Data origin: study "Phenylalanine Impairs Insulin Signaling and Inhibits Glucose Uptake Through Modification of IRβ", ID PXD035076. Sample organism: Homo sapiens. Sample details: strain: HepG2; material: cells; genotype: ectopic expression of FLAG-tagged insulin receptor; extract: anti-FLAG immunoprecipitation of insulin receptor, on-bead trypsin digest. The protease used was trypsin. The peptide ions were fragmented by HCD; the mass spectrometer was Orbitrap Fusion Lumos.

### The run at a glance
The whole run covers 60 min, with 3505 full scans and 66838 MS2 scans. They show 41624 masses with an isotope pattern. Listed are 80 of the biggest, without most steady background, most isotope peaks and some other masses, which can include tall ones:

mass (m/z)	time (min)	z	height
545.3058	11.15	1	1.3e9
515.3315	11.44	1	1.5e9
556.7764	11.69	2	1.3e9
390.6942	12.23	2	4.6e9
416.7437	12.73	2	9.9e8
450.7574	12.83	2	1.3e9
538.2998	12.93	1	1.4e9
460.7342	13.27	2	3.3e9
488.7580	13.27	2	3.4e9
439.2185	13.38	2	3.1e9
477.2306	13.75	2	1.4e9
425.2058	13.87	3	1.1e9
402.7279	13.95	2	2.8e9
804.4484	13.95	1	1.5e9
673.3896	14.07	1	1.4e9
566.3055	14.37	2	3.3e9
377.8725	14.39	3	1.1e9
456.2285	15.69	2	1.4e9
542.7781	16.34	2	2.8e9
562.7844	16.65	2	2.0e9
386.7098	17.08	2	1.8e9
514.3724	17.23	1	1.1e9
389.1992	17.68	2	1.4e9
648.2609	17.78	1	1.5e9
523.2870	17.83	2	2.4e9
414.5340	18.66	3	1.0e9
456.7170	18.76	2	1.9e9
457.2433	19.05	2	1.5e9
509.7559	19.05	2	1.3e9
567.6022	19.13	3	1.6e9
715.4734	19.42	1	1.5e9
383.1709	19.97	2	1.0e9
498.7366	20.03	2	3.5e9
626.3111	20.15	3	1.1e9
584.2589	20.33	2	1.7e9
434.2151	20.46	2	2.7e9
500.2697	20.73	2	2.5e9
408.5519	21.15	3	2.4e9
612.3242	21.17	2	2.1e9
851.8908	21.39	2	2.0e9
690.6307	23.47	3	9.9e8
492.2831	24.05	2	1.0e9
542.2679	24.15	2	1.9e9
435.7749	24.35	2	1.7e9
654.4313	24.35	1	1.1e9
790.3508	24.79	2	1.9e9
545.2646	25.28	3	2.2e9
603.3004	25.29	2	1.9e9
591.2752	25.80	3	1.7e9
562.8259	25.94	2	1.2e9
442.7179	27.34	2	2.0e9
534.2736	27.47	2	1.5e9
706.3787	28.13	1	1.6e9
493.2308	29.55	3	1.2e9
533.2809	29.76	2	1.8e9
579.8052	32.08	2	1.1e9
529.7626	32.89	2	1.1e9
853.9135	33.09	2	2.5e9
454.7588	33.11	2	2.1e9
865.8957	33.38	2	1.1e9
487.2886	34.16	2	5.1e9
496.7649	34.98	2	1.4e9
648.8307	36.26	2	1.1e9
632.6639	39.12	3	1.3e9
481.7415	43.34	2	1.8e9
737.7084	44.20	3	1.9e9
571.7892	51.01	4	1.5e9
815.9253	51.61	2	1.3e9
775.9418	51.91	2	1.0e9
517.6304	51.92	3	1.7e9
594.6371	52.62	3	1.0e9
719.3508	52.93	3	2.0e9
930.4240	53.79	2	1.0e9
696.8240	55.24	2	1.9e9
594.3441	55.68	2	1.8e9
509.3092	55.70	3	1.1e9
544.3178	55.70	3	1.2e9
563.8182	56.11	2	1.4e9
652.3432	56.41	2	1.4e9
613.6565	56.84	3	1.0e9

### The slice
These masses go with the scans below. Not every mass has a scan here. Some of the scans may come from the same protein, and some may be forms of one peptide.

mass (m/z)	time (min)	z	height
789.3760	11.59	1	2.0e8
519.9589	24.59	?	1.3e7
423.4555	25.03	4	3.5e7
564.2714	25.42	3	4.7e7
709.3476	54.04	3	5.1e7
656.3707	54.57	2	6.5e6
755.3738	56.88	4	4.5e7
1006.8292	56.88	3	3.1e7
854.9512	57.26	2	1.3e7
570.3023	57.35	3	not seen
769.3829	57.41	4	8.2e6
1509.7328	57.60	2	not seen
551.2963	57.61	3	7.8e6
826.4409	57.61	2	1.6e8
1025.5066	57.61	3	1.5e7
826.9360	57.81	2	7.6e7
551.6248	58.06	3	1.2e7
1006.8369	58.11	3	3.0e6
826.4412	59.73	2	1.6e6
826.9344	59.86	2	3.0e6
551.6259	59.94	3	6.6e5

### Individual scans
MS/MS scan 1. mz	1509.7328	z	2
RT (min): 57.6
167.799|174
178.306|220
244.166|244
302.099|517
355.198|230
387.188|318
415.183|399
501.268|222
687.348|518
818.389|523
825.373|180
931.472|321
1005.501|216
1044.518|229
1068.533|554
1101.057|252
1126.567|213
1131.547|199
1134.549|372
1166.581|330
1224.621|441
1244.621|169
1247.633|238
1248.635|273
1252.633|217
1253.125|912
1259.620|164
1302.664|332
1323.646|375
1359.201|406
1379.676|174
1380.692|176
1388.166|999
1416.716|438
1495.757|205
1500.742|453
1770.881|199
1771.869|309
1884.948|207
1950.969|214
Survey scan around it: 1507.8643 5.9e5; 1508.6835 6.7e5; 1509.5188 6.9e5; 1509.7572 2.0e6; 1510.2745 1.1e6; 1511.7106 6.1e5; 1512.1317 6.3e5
Best candidate: ADDIVGPVTHEIFEN[+0.9840]NVVHLMWQEPK 50%; else ADDIVGPVTHEIFENN[+0.9840]VVHLMWQEPK 40%
Source protein: Insulin receptor (INSR, P06213)
What each peak is for the first candidate:
  1388.166 b24^2
  1253.125 y21^2
  1068.533 y8
  818.389 y6
  687.348 y5
  302.099 b3
  1500.742 prec-H2O^2
  1224.621 y20^2
  1416.716 y24^2
  1359.201 y23^2
  415.183 b4
  1323.646 b23^2
  1134.549 b11
  1302.664 y22^2
  1166.581 b21^2
  931.472 y7
  387.188 a4
  1771.869 y14
  1248.635 y10-H2O
  1101.057 b20^2
  244.166 y2
  1247.633 b12
  355.198 y3-H2O
  1044.518 b19^2
  501.268 y4
  1005.501 b10
  1950.969 b18
  1126.567 y18^2
  1884.948 y15
  1495.757 y12
  1380.692 y11
  1379.676 b24-NH3^2
  1244.621 y21-NH3^2
  1259.620 b22^2

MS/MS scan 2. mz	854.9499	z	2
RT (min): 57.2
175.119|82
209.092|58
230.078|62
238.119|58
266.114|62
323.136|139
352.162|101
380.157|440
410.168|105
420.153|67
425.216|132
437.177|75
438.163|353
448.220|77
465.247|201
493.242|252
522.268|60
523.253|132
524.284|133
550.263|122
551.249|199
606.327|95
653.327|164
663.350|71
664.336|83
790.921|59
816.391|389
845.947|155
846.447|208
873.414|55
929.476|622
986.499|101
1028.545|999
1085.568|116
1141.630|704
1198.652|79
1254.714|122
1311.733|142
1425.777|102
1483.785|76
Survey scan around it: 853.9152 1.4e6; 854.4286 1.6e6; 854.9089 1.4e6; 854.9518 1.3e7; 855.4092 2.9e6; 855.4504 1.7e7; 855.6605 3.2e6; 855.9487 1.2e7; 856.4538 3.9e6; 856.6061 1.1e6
Best candidate: E[+57.0215]PNGLIVLYEVSYR 70%; else anything else 30%
Source protein: Insulin receptor (INSR, P06213), if the peptide is right
What each peak is:
  1028.545 y8
  1141.630 y9
  929.476 y7
  380.157 b3-H2O
  816.391 y6
  438.163 b4-NH3
  846.447 prec-H2O^2 M+1
  551.249 b5-NH3
  653.327 y5
  845.947 prec-H2O^2
  1311.733 y11
  524.284 y4
  425.216 y3
  1254.714 y10
  550.263 b5-H2O
  1425.777 y12
  664.336 b6-NH3
  175.119 y1
  437.177 b4-H2O
  663.350 b6-H2O
  266.114 b2-H2O

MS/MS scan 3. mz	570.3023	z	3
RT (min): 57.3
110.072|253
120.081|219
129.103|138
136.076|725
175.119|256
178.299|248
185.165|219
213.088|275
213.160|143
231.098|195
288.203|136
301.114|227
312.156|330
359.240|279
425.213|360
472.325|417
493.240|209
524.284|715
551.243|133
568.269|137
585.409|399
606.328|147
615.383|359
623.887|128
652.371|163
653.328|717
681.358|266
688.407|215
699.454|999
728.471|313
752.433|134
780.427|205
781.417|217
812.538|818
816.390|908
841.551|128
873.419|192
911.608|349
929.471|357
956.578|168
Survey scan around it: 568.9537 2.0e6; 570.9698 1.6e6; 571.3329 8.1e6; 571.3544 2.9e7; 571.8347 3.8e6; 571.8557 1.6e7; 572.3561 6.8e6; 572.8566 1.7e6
Best candidate: [+57.0215]-EPNGLIVLYEVSYR 35%; else E[+57.0215]PNGLIVLYEVSYR 25%; else anything else 40%
Source protein: Insulin receptor (INSR, P06213), if the peptide is right
What each peak is for the first candidate:
  816.390 y6
  136.076 imm. Y
  653.328 y5
  524.284 y4
  425.213 y3
  929.471 y7
  681.358 b6
  175.119 y1
  780.427 b7
  568.269 b5
  752.433 a7
  551.243 b5-NH3

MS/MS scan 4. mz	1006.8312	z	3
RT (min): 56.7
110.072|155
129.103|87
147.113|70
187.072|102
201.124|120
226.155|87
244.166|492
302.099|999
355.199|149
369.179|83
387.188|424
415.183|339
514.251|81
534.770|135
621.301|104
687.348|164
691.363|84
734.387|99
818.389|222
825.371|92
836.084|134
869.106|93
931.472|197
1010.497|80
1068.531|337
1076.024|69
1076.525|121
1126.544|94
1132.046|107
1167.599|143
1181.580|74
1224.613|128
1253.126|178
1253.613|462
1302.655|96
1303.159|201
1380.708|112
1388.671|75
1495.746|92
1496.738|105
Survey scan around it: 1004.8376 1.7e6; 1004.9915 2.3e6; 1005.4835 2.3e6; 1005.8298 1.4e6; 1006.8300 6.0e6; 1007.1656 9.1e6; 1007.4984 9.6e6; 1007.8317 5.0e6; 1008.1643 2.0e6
Best candidate: ADDIVGPVTHEIFEN[+0.9840]NVVHLMWQEPK 85%; else ADDIVGPVTHEIFENN[+0.9840]VVHLMWQEPK 10%
Source protein: Insulin receptor (INSR, P06213)
What each peak is for the first candidate:
  302.099 b3
  244.166 y2
  387.188 a4
  415.183 b4
  1068.531 y8
  818.389 y6
  1303.159 y22^2 M+1
  931.472 y7
  1253.126 y21^2
  687.348 y5
  110.072 imm. H
  355.199 y3-H2O
  1167.599 y9
  534.770 y8^2
  1224.613 y20^2
  1076.525 y17^2 M+1
  201.124 internal-VT
  1380.708 y11
  1496.738 y12 M+1
  187.072 b2
  1302.655 y22^2
  1126.544 y18^2
  1495.746 y12
  226.155 y2-H2O
  129.103 y1-H2O
  514.251 b5
  147.113 y1
  1076.024 y17^2

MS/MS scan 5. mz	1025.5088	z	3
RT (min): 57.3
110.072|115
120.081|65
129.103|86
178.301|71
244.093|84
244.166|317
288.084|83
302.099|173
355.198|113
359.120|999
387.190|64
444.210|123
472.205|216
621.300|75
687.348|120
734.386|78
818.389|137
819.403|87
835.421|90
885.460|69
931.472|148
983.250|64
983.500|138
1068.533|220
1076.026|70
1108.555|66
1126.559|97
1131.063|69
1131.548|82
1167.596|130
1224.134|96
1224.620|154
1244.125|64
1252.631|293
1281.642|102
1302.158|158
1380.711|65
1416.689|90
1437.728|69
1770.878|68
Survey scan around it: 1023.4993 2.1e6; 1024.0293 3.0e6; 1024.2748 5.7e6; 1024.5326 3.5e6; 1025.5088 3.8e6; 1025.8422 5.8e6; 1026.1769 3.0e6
Against scan 4, this peptide measures about 56.03 Da heavier. Shared peaks include scan 4's y2, y5, y6, y7, y8, y9 and y11. Moved by the same mass, divided by the ion's charge: that scan's y20^2 to 1252.631 (y21^2 here).
Best candidate: [+57.0215]-ADDIVGPVTHEIFENNVVHLMWQEPK 55%; else AD[+57.0215]DIVGPVTHEIFENNVVHLMWQEPK 20%; else anything else 25%
Source protein: Insulin receptor (INSR, P06213), if the peptide is right
What each peak is for the first candidate:
  359.120 b3
  244.166 y2
  1252.631 y21^2
  1068.533 y8
  472.205 b4
  1302.158 y22^2
  931.472 y7
  818.389 y6
  1167.596 y9
  444.210 a4
  687.348 y5
  110.072 imm. H
  355.198 y3-H2O
  129.103 y1-H2O
  244.093 b2
  1770.878 y14
  120.081 imm. F
  1380.711 y11

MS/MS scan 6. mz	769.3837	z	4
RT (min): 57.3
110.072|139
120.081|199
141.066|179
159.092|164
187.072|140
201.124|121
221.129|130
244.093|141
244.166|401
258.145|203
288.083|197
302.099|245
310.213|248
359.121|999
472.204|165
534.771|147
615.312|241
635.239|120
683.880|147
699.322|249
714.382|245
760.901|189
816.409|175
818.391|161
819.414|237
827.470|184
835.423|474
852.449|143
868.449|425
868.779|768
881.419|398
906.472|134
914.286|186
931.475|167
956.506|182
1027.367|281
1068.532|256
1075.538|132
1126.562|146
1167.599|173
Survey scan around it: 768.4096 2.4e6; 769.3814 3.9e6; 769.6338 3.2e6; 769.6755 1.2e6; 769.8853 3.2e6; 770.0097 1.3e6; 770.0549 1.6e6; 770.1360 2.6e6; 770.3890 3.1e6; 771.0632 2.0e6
Best candidate: AD[+57.0215]DIVGPVTHEIFENNVVHLMWQEPK 15%; else ADD[+57.0215]IVGPVTHEIFENNVVHLMWQEPK 15%; else [+57.0215]-ADDIVGPVTHEIFENNVVHLMWQEPK 10%; else anything else 60%
Source protein: Insulin receptor (INSR, P06213), if the peptide is right
What each peak is for the first candidate:
  359.121 b3
  868.779 y22^3 M+1
  835.423 y21^3
  868.449 y22^3
  244.166 y2
  1068.532 y8
  120.081 imm. F
  288.083 internal-D[+57.0215]D
  816.409 y20^3
  1167.599 y9
  931.475 y7
  472.204 b4
  159.092 imm. W
  818.391 y6
  534.771 y8^2
  244.093 b2
  110.072 imm. H
  1075.538 y17^2
  201.124 internal-VT

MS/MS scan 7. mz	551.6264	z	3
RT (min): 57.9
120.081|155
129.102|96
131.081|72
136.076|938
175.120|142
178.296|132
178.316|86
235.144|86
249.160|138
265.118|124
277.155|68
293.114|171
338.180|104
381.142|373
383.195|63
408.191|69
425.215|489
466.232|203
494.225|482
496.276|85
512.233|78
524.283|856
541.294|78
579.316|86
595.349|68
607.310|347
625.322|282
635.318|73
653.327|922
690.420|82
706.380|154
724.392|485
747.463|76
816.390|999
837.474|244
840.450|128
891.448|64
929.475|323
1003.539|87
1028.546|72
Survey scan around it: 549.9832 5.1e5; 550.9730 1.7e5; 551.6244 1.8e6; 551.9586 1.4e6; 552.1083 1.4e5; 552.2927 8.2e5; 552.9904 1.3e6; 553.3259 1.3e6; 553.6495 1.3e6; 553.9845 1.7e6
Best candidate: EPN[+0.9840]GLIVLYEVSYR 95%
Source protein: Insulin receptor (INSR, P06213)
What each peak is:
  816.390 y6
  136.076 imm. Y
  653.327 y5
  524.283 y4
  425.215 y3
  724.392 b7
  494.225 b5-H2O
  381.142 b4-H2O
  607.310 b6-H2O
  929.475 y7
  625.322 b6
  837.474 b8
  293.114 internal-YE
  706.380 b7-H2O
  175.120 y1
  249.160 internal-LY-CO
  265.118 internal-YE-CO
  338.180 y2
  496.276 internal-PN[+0.9840]GLI
  512.233 b5
  635.318 y5-H2O
  1028.546 y8
  408.191 y3-NH3
  277.155 internal-LY
  595.349 internal-PN[+0.9840]GLIV
  383.195 internal-PN[+0.9840]GL

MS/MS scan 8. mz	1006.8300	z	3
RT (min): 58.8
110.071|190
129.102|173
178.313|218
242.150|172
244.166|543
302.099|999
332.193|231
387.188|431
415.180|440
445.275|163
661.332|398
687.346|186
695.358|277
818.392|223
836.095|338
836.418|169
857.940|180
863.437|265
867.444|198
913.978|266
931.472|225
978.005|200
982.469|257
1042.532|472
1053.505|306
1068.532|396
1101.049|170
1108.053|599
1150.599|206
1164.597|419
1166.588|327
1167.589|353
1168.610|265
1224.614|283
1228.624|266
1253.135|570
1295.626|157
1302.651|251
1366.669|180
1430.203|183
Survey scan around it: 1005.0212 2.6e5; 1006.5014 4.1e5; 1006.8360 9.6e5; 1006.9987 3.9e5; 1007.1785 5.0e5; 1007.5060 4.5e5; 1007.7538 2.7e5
Same precursor as scan 4, but 2 min later. Shared peaks include that scan's y2, y5, y6, y7, y8, y9, y20^2 and y22^2.
Best candidate: ADDIVGPVTHEIFEN[+0.9840]NVVHLMWQEPK 50%; else ADDIVGPVTHEIFENN[+0.9840]VVHLMWQEPK 30%; else anything else 20%
Source protein: Insulin receptor (INSR, P06213), if the peptide is right
What each peak is for the first candidate:
  302.099 b3
  244.166 y2
  415.180 b4
  387.188 a4
  1068.532 y8
  1167.589 y9
  1224.614 y20^2
  1302.651 y22^2
  931.472 y7
  818.392 y6
  110.071 imm. H
  687.346 y5
  129.102 y1-H2O
  1101.049 b20^2

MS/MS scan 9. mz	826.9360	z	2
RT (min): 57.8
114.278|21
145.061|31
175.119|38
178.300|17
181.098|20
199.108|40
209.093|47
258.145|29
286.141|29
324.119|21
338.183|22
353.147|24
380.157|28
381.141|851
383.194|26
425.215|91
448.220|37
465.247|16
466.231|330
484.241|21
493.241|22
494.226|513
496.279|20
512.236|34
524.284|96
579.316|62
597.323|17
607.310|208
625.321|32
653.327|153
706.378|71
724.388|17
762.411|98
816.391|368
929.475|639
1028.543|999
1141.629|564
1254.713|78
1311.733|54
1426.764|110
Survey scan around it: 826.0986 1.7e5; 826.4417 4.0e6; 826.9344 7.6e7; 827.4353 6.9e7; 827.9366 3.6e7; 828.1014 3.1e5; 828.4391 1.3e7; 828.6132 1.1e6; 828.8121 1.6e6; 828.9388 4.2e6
The same neutral mass as scan 7, in a different charge state and at about the same time. The peaks in common include scan 7's y1, y2, y3, y4, y5, y6, y7 and y8.
Best candidate: EPN[+0.9840]GLIVLYEVSYR 99%
Source protein: Insulin receptor (INSR, P06213)
What each peak is:
  1028.543 y8
  381.141 b4-H2O
  929.475 y7
  1141.629 y9
  494.226 b5-H2O
  816.391 y6
  607.310 b6-H2O
  653.327 y5
  1426.764 y12
  762.411 y13^2
  524.284 y4
  425.215 y3
  1254.713 y10
  706.378 b7-H2O
  1311.733 y11
  209.093 b2-H2O
  199.108 a2
  175.119 y1
  512.236 b5
  625.321 b6
  286.141 internal-N[+0.9840]GL
  383.194 internal-PN[+0.9840]GL
  338.183 y2
  484.241 a5
  324.119 b3-H2O
  496.279 internal-PN[+0.9840]GLI
  597.323 a6
  724.388 b7

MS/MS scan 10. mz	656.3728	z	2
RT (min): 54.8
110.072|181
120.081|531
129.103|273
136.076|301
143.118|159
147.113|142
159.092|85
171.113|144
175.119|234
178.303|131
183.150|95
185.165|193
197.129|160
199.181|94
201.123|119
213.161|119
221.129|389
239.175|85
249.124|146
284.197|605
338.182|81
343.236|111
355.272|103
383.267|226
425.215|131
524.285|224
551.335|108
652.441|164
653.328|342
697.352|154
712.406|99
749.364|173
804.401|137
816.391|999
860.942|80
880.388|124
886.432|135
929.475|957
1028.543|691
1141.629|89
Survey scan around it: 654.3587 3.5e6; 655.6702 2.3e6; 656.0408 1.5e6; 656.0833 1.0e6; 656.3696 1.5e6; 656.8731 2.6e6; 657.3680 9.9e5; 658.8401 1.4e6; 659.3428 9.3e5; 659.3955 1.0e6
Compared with scan 7, this peptide measures about 341.13 Da lighter. Recurring here: that scan's y1, y2, y3, y4, y5, y6, y7 and y8. Moved by the same mass: scan 7's b5 to 171.113 (b2 here), b6 to 284.197 (b3 here), b7 to 383.267 (b4 here).
Best candidate: GLIVLYEVSYR 99%
Source protein: Insulin receptor (INSR, P06213)
What each peak is:
  816.391 y6
  929.475 y7
  1028.543 y8
  284.197 b3
  653.328 y5
  136.076 imm. Y
  175.119 y1
  383.267 b4
  524.285 y4
  185.165 internal-IV-CO
  143.118 a2
  171.113 b2
  425.215 y3
  213.161 internal-IV
  355.272 a4
  1141.629 y9
  338.182 y2

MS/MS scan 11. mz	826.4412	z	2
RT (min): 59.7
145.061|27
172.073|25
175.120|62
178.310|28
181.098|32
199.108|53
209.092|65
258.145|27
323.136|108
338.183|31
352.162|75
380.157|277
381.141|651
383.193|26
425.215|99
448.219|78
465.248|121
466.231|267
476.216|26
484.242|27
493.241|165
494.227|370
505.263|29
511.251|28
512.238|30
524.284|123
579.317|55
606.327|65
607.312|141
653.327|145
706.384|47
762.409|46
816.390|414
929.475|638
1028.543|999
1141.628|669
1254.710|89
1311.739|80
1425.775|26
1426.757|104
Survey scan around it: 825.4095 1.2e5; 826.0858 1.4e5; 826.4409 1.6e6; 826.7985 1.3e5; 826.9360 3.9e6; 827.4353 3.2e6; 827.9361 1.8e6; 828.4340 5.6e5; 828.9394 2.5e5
Relative to scan 7, this peptide measures about 0.99 Da lighter. The peaks in common include scan 7's y1, y2, y3, y4, y5, y6, y7 and y8. Shifted by that mass: that scan's b5 to 511.251.
Best candidate: EPNGLIVLYEVSYR 99%
Source protein: Insulin receptor (INSR, P06213)
What each peak is:
  1028.543 y8
  1141.628 y9
  381.141 b4-NH3
  929.475 y7
  816.390 y6
  494.227 b5-NH3
  380.157 b4-H2O
  493.241 b5-H2O
  653.327 y5
  607.312 b6-NH3
  524.284 y4
  323.136 b3-H2O
  425.215 y3
  1254.710 y10
  1311.739 y11
  209.092 b2-H2O
  606.327 b6-H2O
  175.120 y1
  199.108 a2
  706.384 b7-NH3
  338.183 y2
  505.263 internal-VLYE
  511.251 b5
  1425.775 y12
  172.073 internal-NG

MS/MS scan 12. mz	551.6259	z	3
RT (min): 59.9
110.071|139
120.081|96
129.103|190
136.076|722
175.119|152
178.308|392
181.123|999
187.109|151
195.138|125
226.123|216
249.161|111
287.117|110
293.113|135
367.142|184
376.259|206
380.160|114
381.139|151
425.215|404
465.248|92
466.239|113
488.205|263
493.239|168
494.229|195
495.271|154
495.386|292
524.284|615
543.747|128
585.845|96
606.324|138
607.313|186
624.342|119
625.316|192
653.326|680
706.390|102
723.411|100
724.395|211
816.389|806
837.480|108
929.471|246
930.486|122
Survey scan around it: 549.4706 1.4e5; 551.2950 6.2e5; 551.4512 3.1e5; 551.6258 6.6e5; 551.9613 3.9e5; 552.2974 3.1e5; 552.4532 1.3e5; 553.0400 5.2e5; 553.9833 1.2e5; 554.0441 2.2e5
Same precursor as scan 7, but 2 min later. Shared peaks include scan 7's b7, b8, y1, y3, y4, y5, y6 and y7.
Best candidate: EPN[+0.9840]GLIVLYEVSYR 75%; else anything else 25%
Source protein: Insulin receptor (INSR, P06213), if the peptide is right
What each peak is:
  816.389 y6
  136.076 imm. Y
  653.326 y5
  524.284 y4
  425.215 y3
  929.471 y7
  724.395 b7
  494.229 b5-H2O
  625.316 b6
  607.313 b6-H2O
  175.119 y1
  187.109 internal-VS
  381.139 b4-H2O
  293.113 internal-YE
  837.480 b8
  465.248 y7^2

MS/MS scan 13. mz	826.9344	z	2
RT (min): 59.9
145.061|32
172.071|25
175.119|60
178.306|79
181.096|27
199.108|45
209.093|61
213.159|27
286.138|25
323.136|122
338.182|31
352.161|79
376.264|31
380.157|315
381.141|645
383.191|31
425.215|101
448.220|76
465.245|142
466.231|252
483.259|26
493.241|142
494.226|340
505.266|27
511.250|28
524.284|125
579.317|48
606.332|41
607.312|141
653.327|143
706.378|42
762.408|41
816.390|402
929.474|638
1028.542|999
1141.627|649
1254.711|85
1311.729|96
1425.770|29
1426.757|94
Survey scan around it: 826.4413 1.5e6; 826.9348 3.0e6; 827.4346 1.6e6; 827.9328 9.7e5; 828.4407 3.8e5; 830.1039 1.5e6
Best candidate: EPNGLIVLYEVSYR as its M+1 isotope 65%; else EPN[+0.9840]GLIVLYEVSYR 25%
Source protein: Insulin receptor (INSR, P06213)
What each peak is for the first candidate:
  1028.542 y8
  1141.627 y9
  381.141 b4-NH3
  929.474 y7
  816.390 y6
  494.226 b5-NH3
  380.157 b4-H2O
  653.327 y5
  493.241 b5-H2O
  465.245 y7^2
  607.312 b6-NH3
  524.284 y4
  323.136 b3-H2O
  425.215 y3
  1311.729 y11
  1254.711 y10
  209.093 b2-H2O
  175.119 y1
  199.108 a2
  706.378 b7-NH3
  338.182 y2
  1425.770 y12
  511.250 b5
  213.159 internal-IV
  505.266 internal-VLYE
  483.259 a5
  172.071 internal-NG

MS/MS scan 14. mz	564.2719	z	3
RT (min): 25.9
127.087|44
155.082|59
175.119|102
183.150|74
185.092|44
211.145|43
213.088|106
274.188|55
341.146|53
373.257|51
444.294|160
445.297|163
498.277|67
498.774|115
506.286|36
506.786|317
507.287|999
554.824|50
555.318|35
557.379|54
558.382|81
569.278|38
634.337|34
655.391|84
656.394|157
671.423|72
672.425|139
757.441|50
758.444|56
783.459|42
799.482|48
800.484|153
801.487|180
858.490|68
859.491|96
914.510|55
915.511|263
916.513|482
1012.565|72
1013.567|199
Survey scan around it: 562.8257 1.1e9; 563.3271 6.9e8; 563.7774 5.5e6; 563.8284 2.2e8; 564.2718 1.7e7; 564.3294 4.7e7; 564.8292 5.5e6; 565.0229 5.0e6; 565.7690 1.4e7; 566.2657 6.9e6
Best candidate: RYGDEELH[+57.0215]LC[+57.0215]VSR 10%; else [+57.0215]-RYGDEELHLC[+57.0215]VSR 10%; else RYGD[+57.0215]EELHLC[+57.0215]VSR 10%; else RYGDEE[+57.0215]LHLC[+57.0215]VSR 5%; else anything else 65%
Source protein: Insulin receptor (INSR, P06213), if the peptide is right
What each peak is for the first candidate:
  175.119 y1
  634.337 y5

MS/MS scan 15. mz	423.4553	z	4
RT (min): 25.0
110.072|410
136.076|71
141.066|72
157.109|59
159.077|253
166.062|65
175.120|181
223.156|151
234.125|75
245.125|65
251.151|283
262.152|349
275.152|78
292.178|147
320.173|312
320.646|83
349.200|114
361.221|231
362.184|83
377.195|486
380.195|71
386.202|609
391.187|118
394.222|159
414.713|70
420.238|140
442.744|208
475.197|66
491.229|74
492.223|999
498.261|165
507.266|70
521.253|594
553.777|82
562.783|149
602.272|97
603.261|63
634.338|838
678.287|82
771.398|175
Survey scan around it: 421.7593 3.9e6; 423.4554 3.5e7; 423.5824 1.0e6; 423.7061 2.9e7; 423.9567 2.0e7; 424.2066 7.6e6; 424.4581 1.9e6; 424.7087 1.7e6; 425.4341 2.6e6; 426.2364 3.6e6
Best candidate: RYGDE[+57.0215]ELHLC[+57.0215]VSR 70%; else anything else 30%
Source protein: Insulin receptor (INSR, P06213), if the peptide is right
What each peak is:
  492.223 b4
  634.338 y5
  386.202 y6^2
  521.253 y4
  377.195 b3
  110.072 imm. H
  262.152 y2
  320.173 b2
  251.151 internal-LH
  361.221 y3
  442.744 y7^2
  175.120 y1
  771.398 y6
  498.261 y8-H2O^2
  223.156 internal-LH-CO
  292.178 a2
  349.200 a3
  362.184 internal-ELH-H2O
  678.287 b5
  136.076 imm. Y
  380.195 internal-ELH
  507.266 y8^2
  475.197 b4-NH3
  245.125 y2-NH3
  157.109 y1-H2O

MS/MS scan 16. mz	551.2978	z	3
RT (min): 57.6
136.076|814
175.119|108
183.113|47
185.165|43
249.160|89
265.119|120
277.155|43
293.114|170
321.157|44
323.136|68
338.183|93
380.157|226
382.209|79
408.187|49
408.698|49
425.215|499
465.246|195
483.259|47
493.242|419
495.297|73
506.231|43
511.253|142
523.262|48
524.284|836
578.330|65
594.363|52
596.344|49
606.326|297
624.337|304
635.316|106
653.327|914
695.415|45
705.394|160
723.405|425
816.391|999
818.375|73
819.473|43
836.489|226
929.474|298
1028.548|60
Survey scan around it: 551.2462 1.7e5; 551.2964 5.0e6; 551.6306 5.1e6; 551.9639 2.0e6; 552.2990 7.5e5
The same neutral mass as scan 11, at another charge, but 2 min earlier. Recurring here: that scan's y1, y2, y3, y4, y5, y6, y7 and y8.
Best candidate: EPNGLIVLYEVSYR 99%
Source protein: Insulin receptor (INSR, P06213)
What each peak is:
  816.391 y6
  653.327 y5
  524.284 y4
  136.076 imm. Y
  425.215 y3
  723.405 b7
  493.242 b5-H2O
  624.337 b6
  929.474 y7
  606.326 b6-H2O
  380.157 b4-H2O
  836.489 b8
  465.246 y7^2
  293.114 internal-YE
  705.394 b7-H2O
  511.253 b5
  265.119 internal-YE-CO
  175.119 y1
  635.316 y5-H2O
  338.183 y2
  249.160 internal-LY-CO
  382.209 internal-PNGL
  495.297 internal-PNGLI
  323.136 b3-H2O
  1028.548 y8
  594.363 internal-PNGLIV
  596.344 a6
  408.698 y6^2
  408.187 y3-NH3
  483.259 a5
  695.415 a7
  321.157 y2-NH3
  277.155 internal-LY

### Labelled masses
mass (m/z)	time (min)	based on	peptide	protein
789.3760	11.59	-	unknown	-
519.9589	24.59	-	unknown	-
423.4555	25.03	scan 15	RYGDE[+57.0215]ELHLC[+57.0215]VSR (uncertain)	INSR, if the peptide is right
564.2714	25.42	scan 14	RYGDEELH[+57.0215]LC[+57.0215]VSR (only a guess)	INSR, if the peptide is right
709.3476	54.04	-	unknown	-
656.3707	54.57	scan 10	GLIVLYEVSYR	INSR
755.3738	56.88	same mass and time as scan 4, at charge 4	ADDIVGPVTHEIFEN[+0.9840]NVVHLMWQEPK (site uncertain)	INSR
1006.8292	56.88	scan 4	ADDIVGPVTHEIFEN[+0.9840]NVVHLMWQEPK (site uncertain)	INSR
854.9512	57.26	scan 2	E[+57.0215]PNGLIVLYEVSYR (uncertain)	INSR, if the peptide is right
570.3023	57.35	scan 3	[+57.0215]-EPNGLIVLYEVSYR (only a guess)	INSR, if the peptide is right
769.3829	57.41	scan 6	AD[+57.0215]DIVGPVTHEIFENNVVHLMWQEPK (only a guess)	INSR, if the peptide is right
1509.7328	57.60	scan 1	ADDIVGPVTHEIFEN[+0.9840]NVVHLMWQEPK (site uncertain)	INSR
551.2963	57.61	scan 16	EPNGLIVLYEVSYR	INSR
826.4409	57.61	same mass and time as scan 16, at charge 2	EPNGLIVLYEVSYR	INSR
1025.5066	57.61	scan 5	[+57.0215]-ADDIVGPVTHEIFENNVVHLMWQEPK (uncertain)	INSR, if the peptide is right
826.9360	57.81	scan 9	EPN[+0.9840]GLIVLYEVSYR	INSR
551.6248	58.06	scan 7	EPN[+0.9840]GLIVLYEVSYR	INSR
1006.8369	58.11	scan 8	ADDIVGPVTHEIFEN[+0.9840]NVVHLMWQEPK (uncertain)	INSR, if the peptide is right
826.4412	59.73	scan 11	EPNGLIVLYEVSYR	INSR
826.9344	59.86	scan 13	EPNGLIVLYEVSYR as its M+1 isotope (uncertain)	INSR
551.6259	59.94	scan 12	EPN[+0.9840]GLIVLYEVSYR (uncertain)	INSR, if the peptide is right

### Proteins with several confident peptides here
- Scans 1, 4, 7, 9, 10, 11, 13 and 16: 3 peptides of Insulin receptor (INSR, P06213). These scans cover residues 850-889 of its 1382 residues. Scans 2, 3, 5, 6, 8, 12, 14 and 15 may belong here too.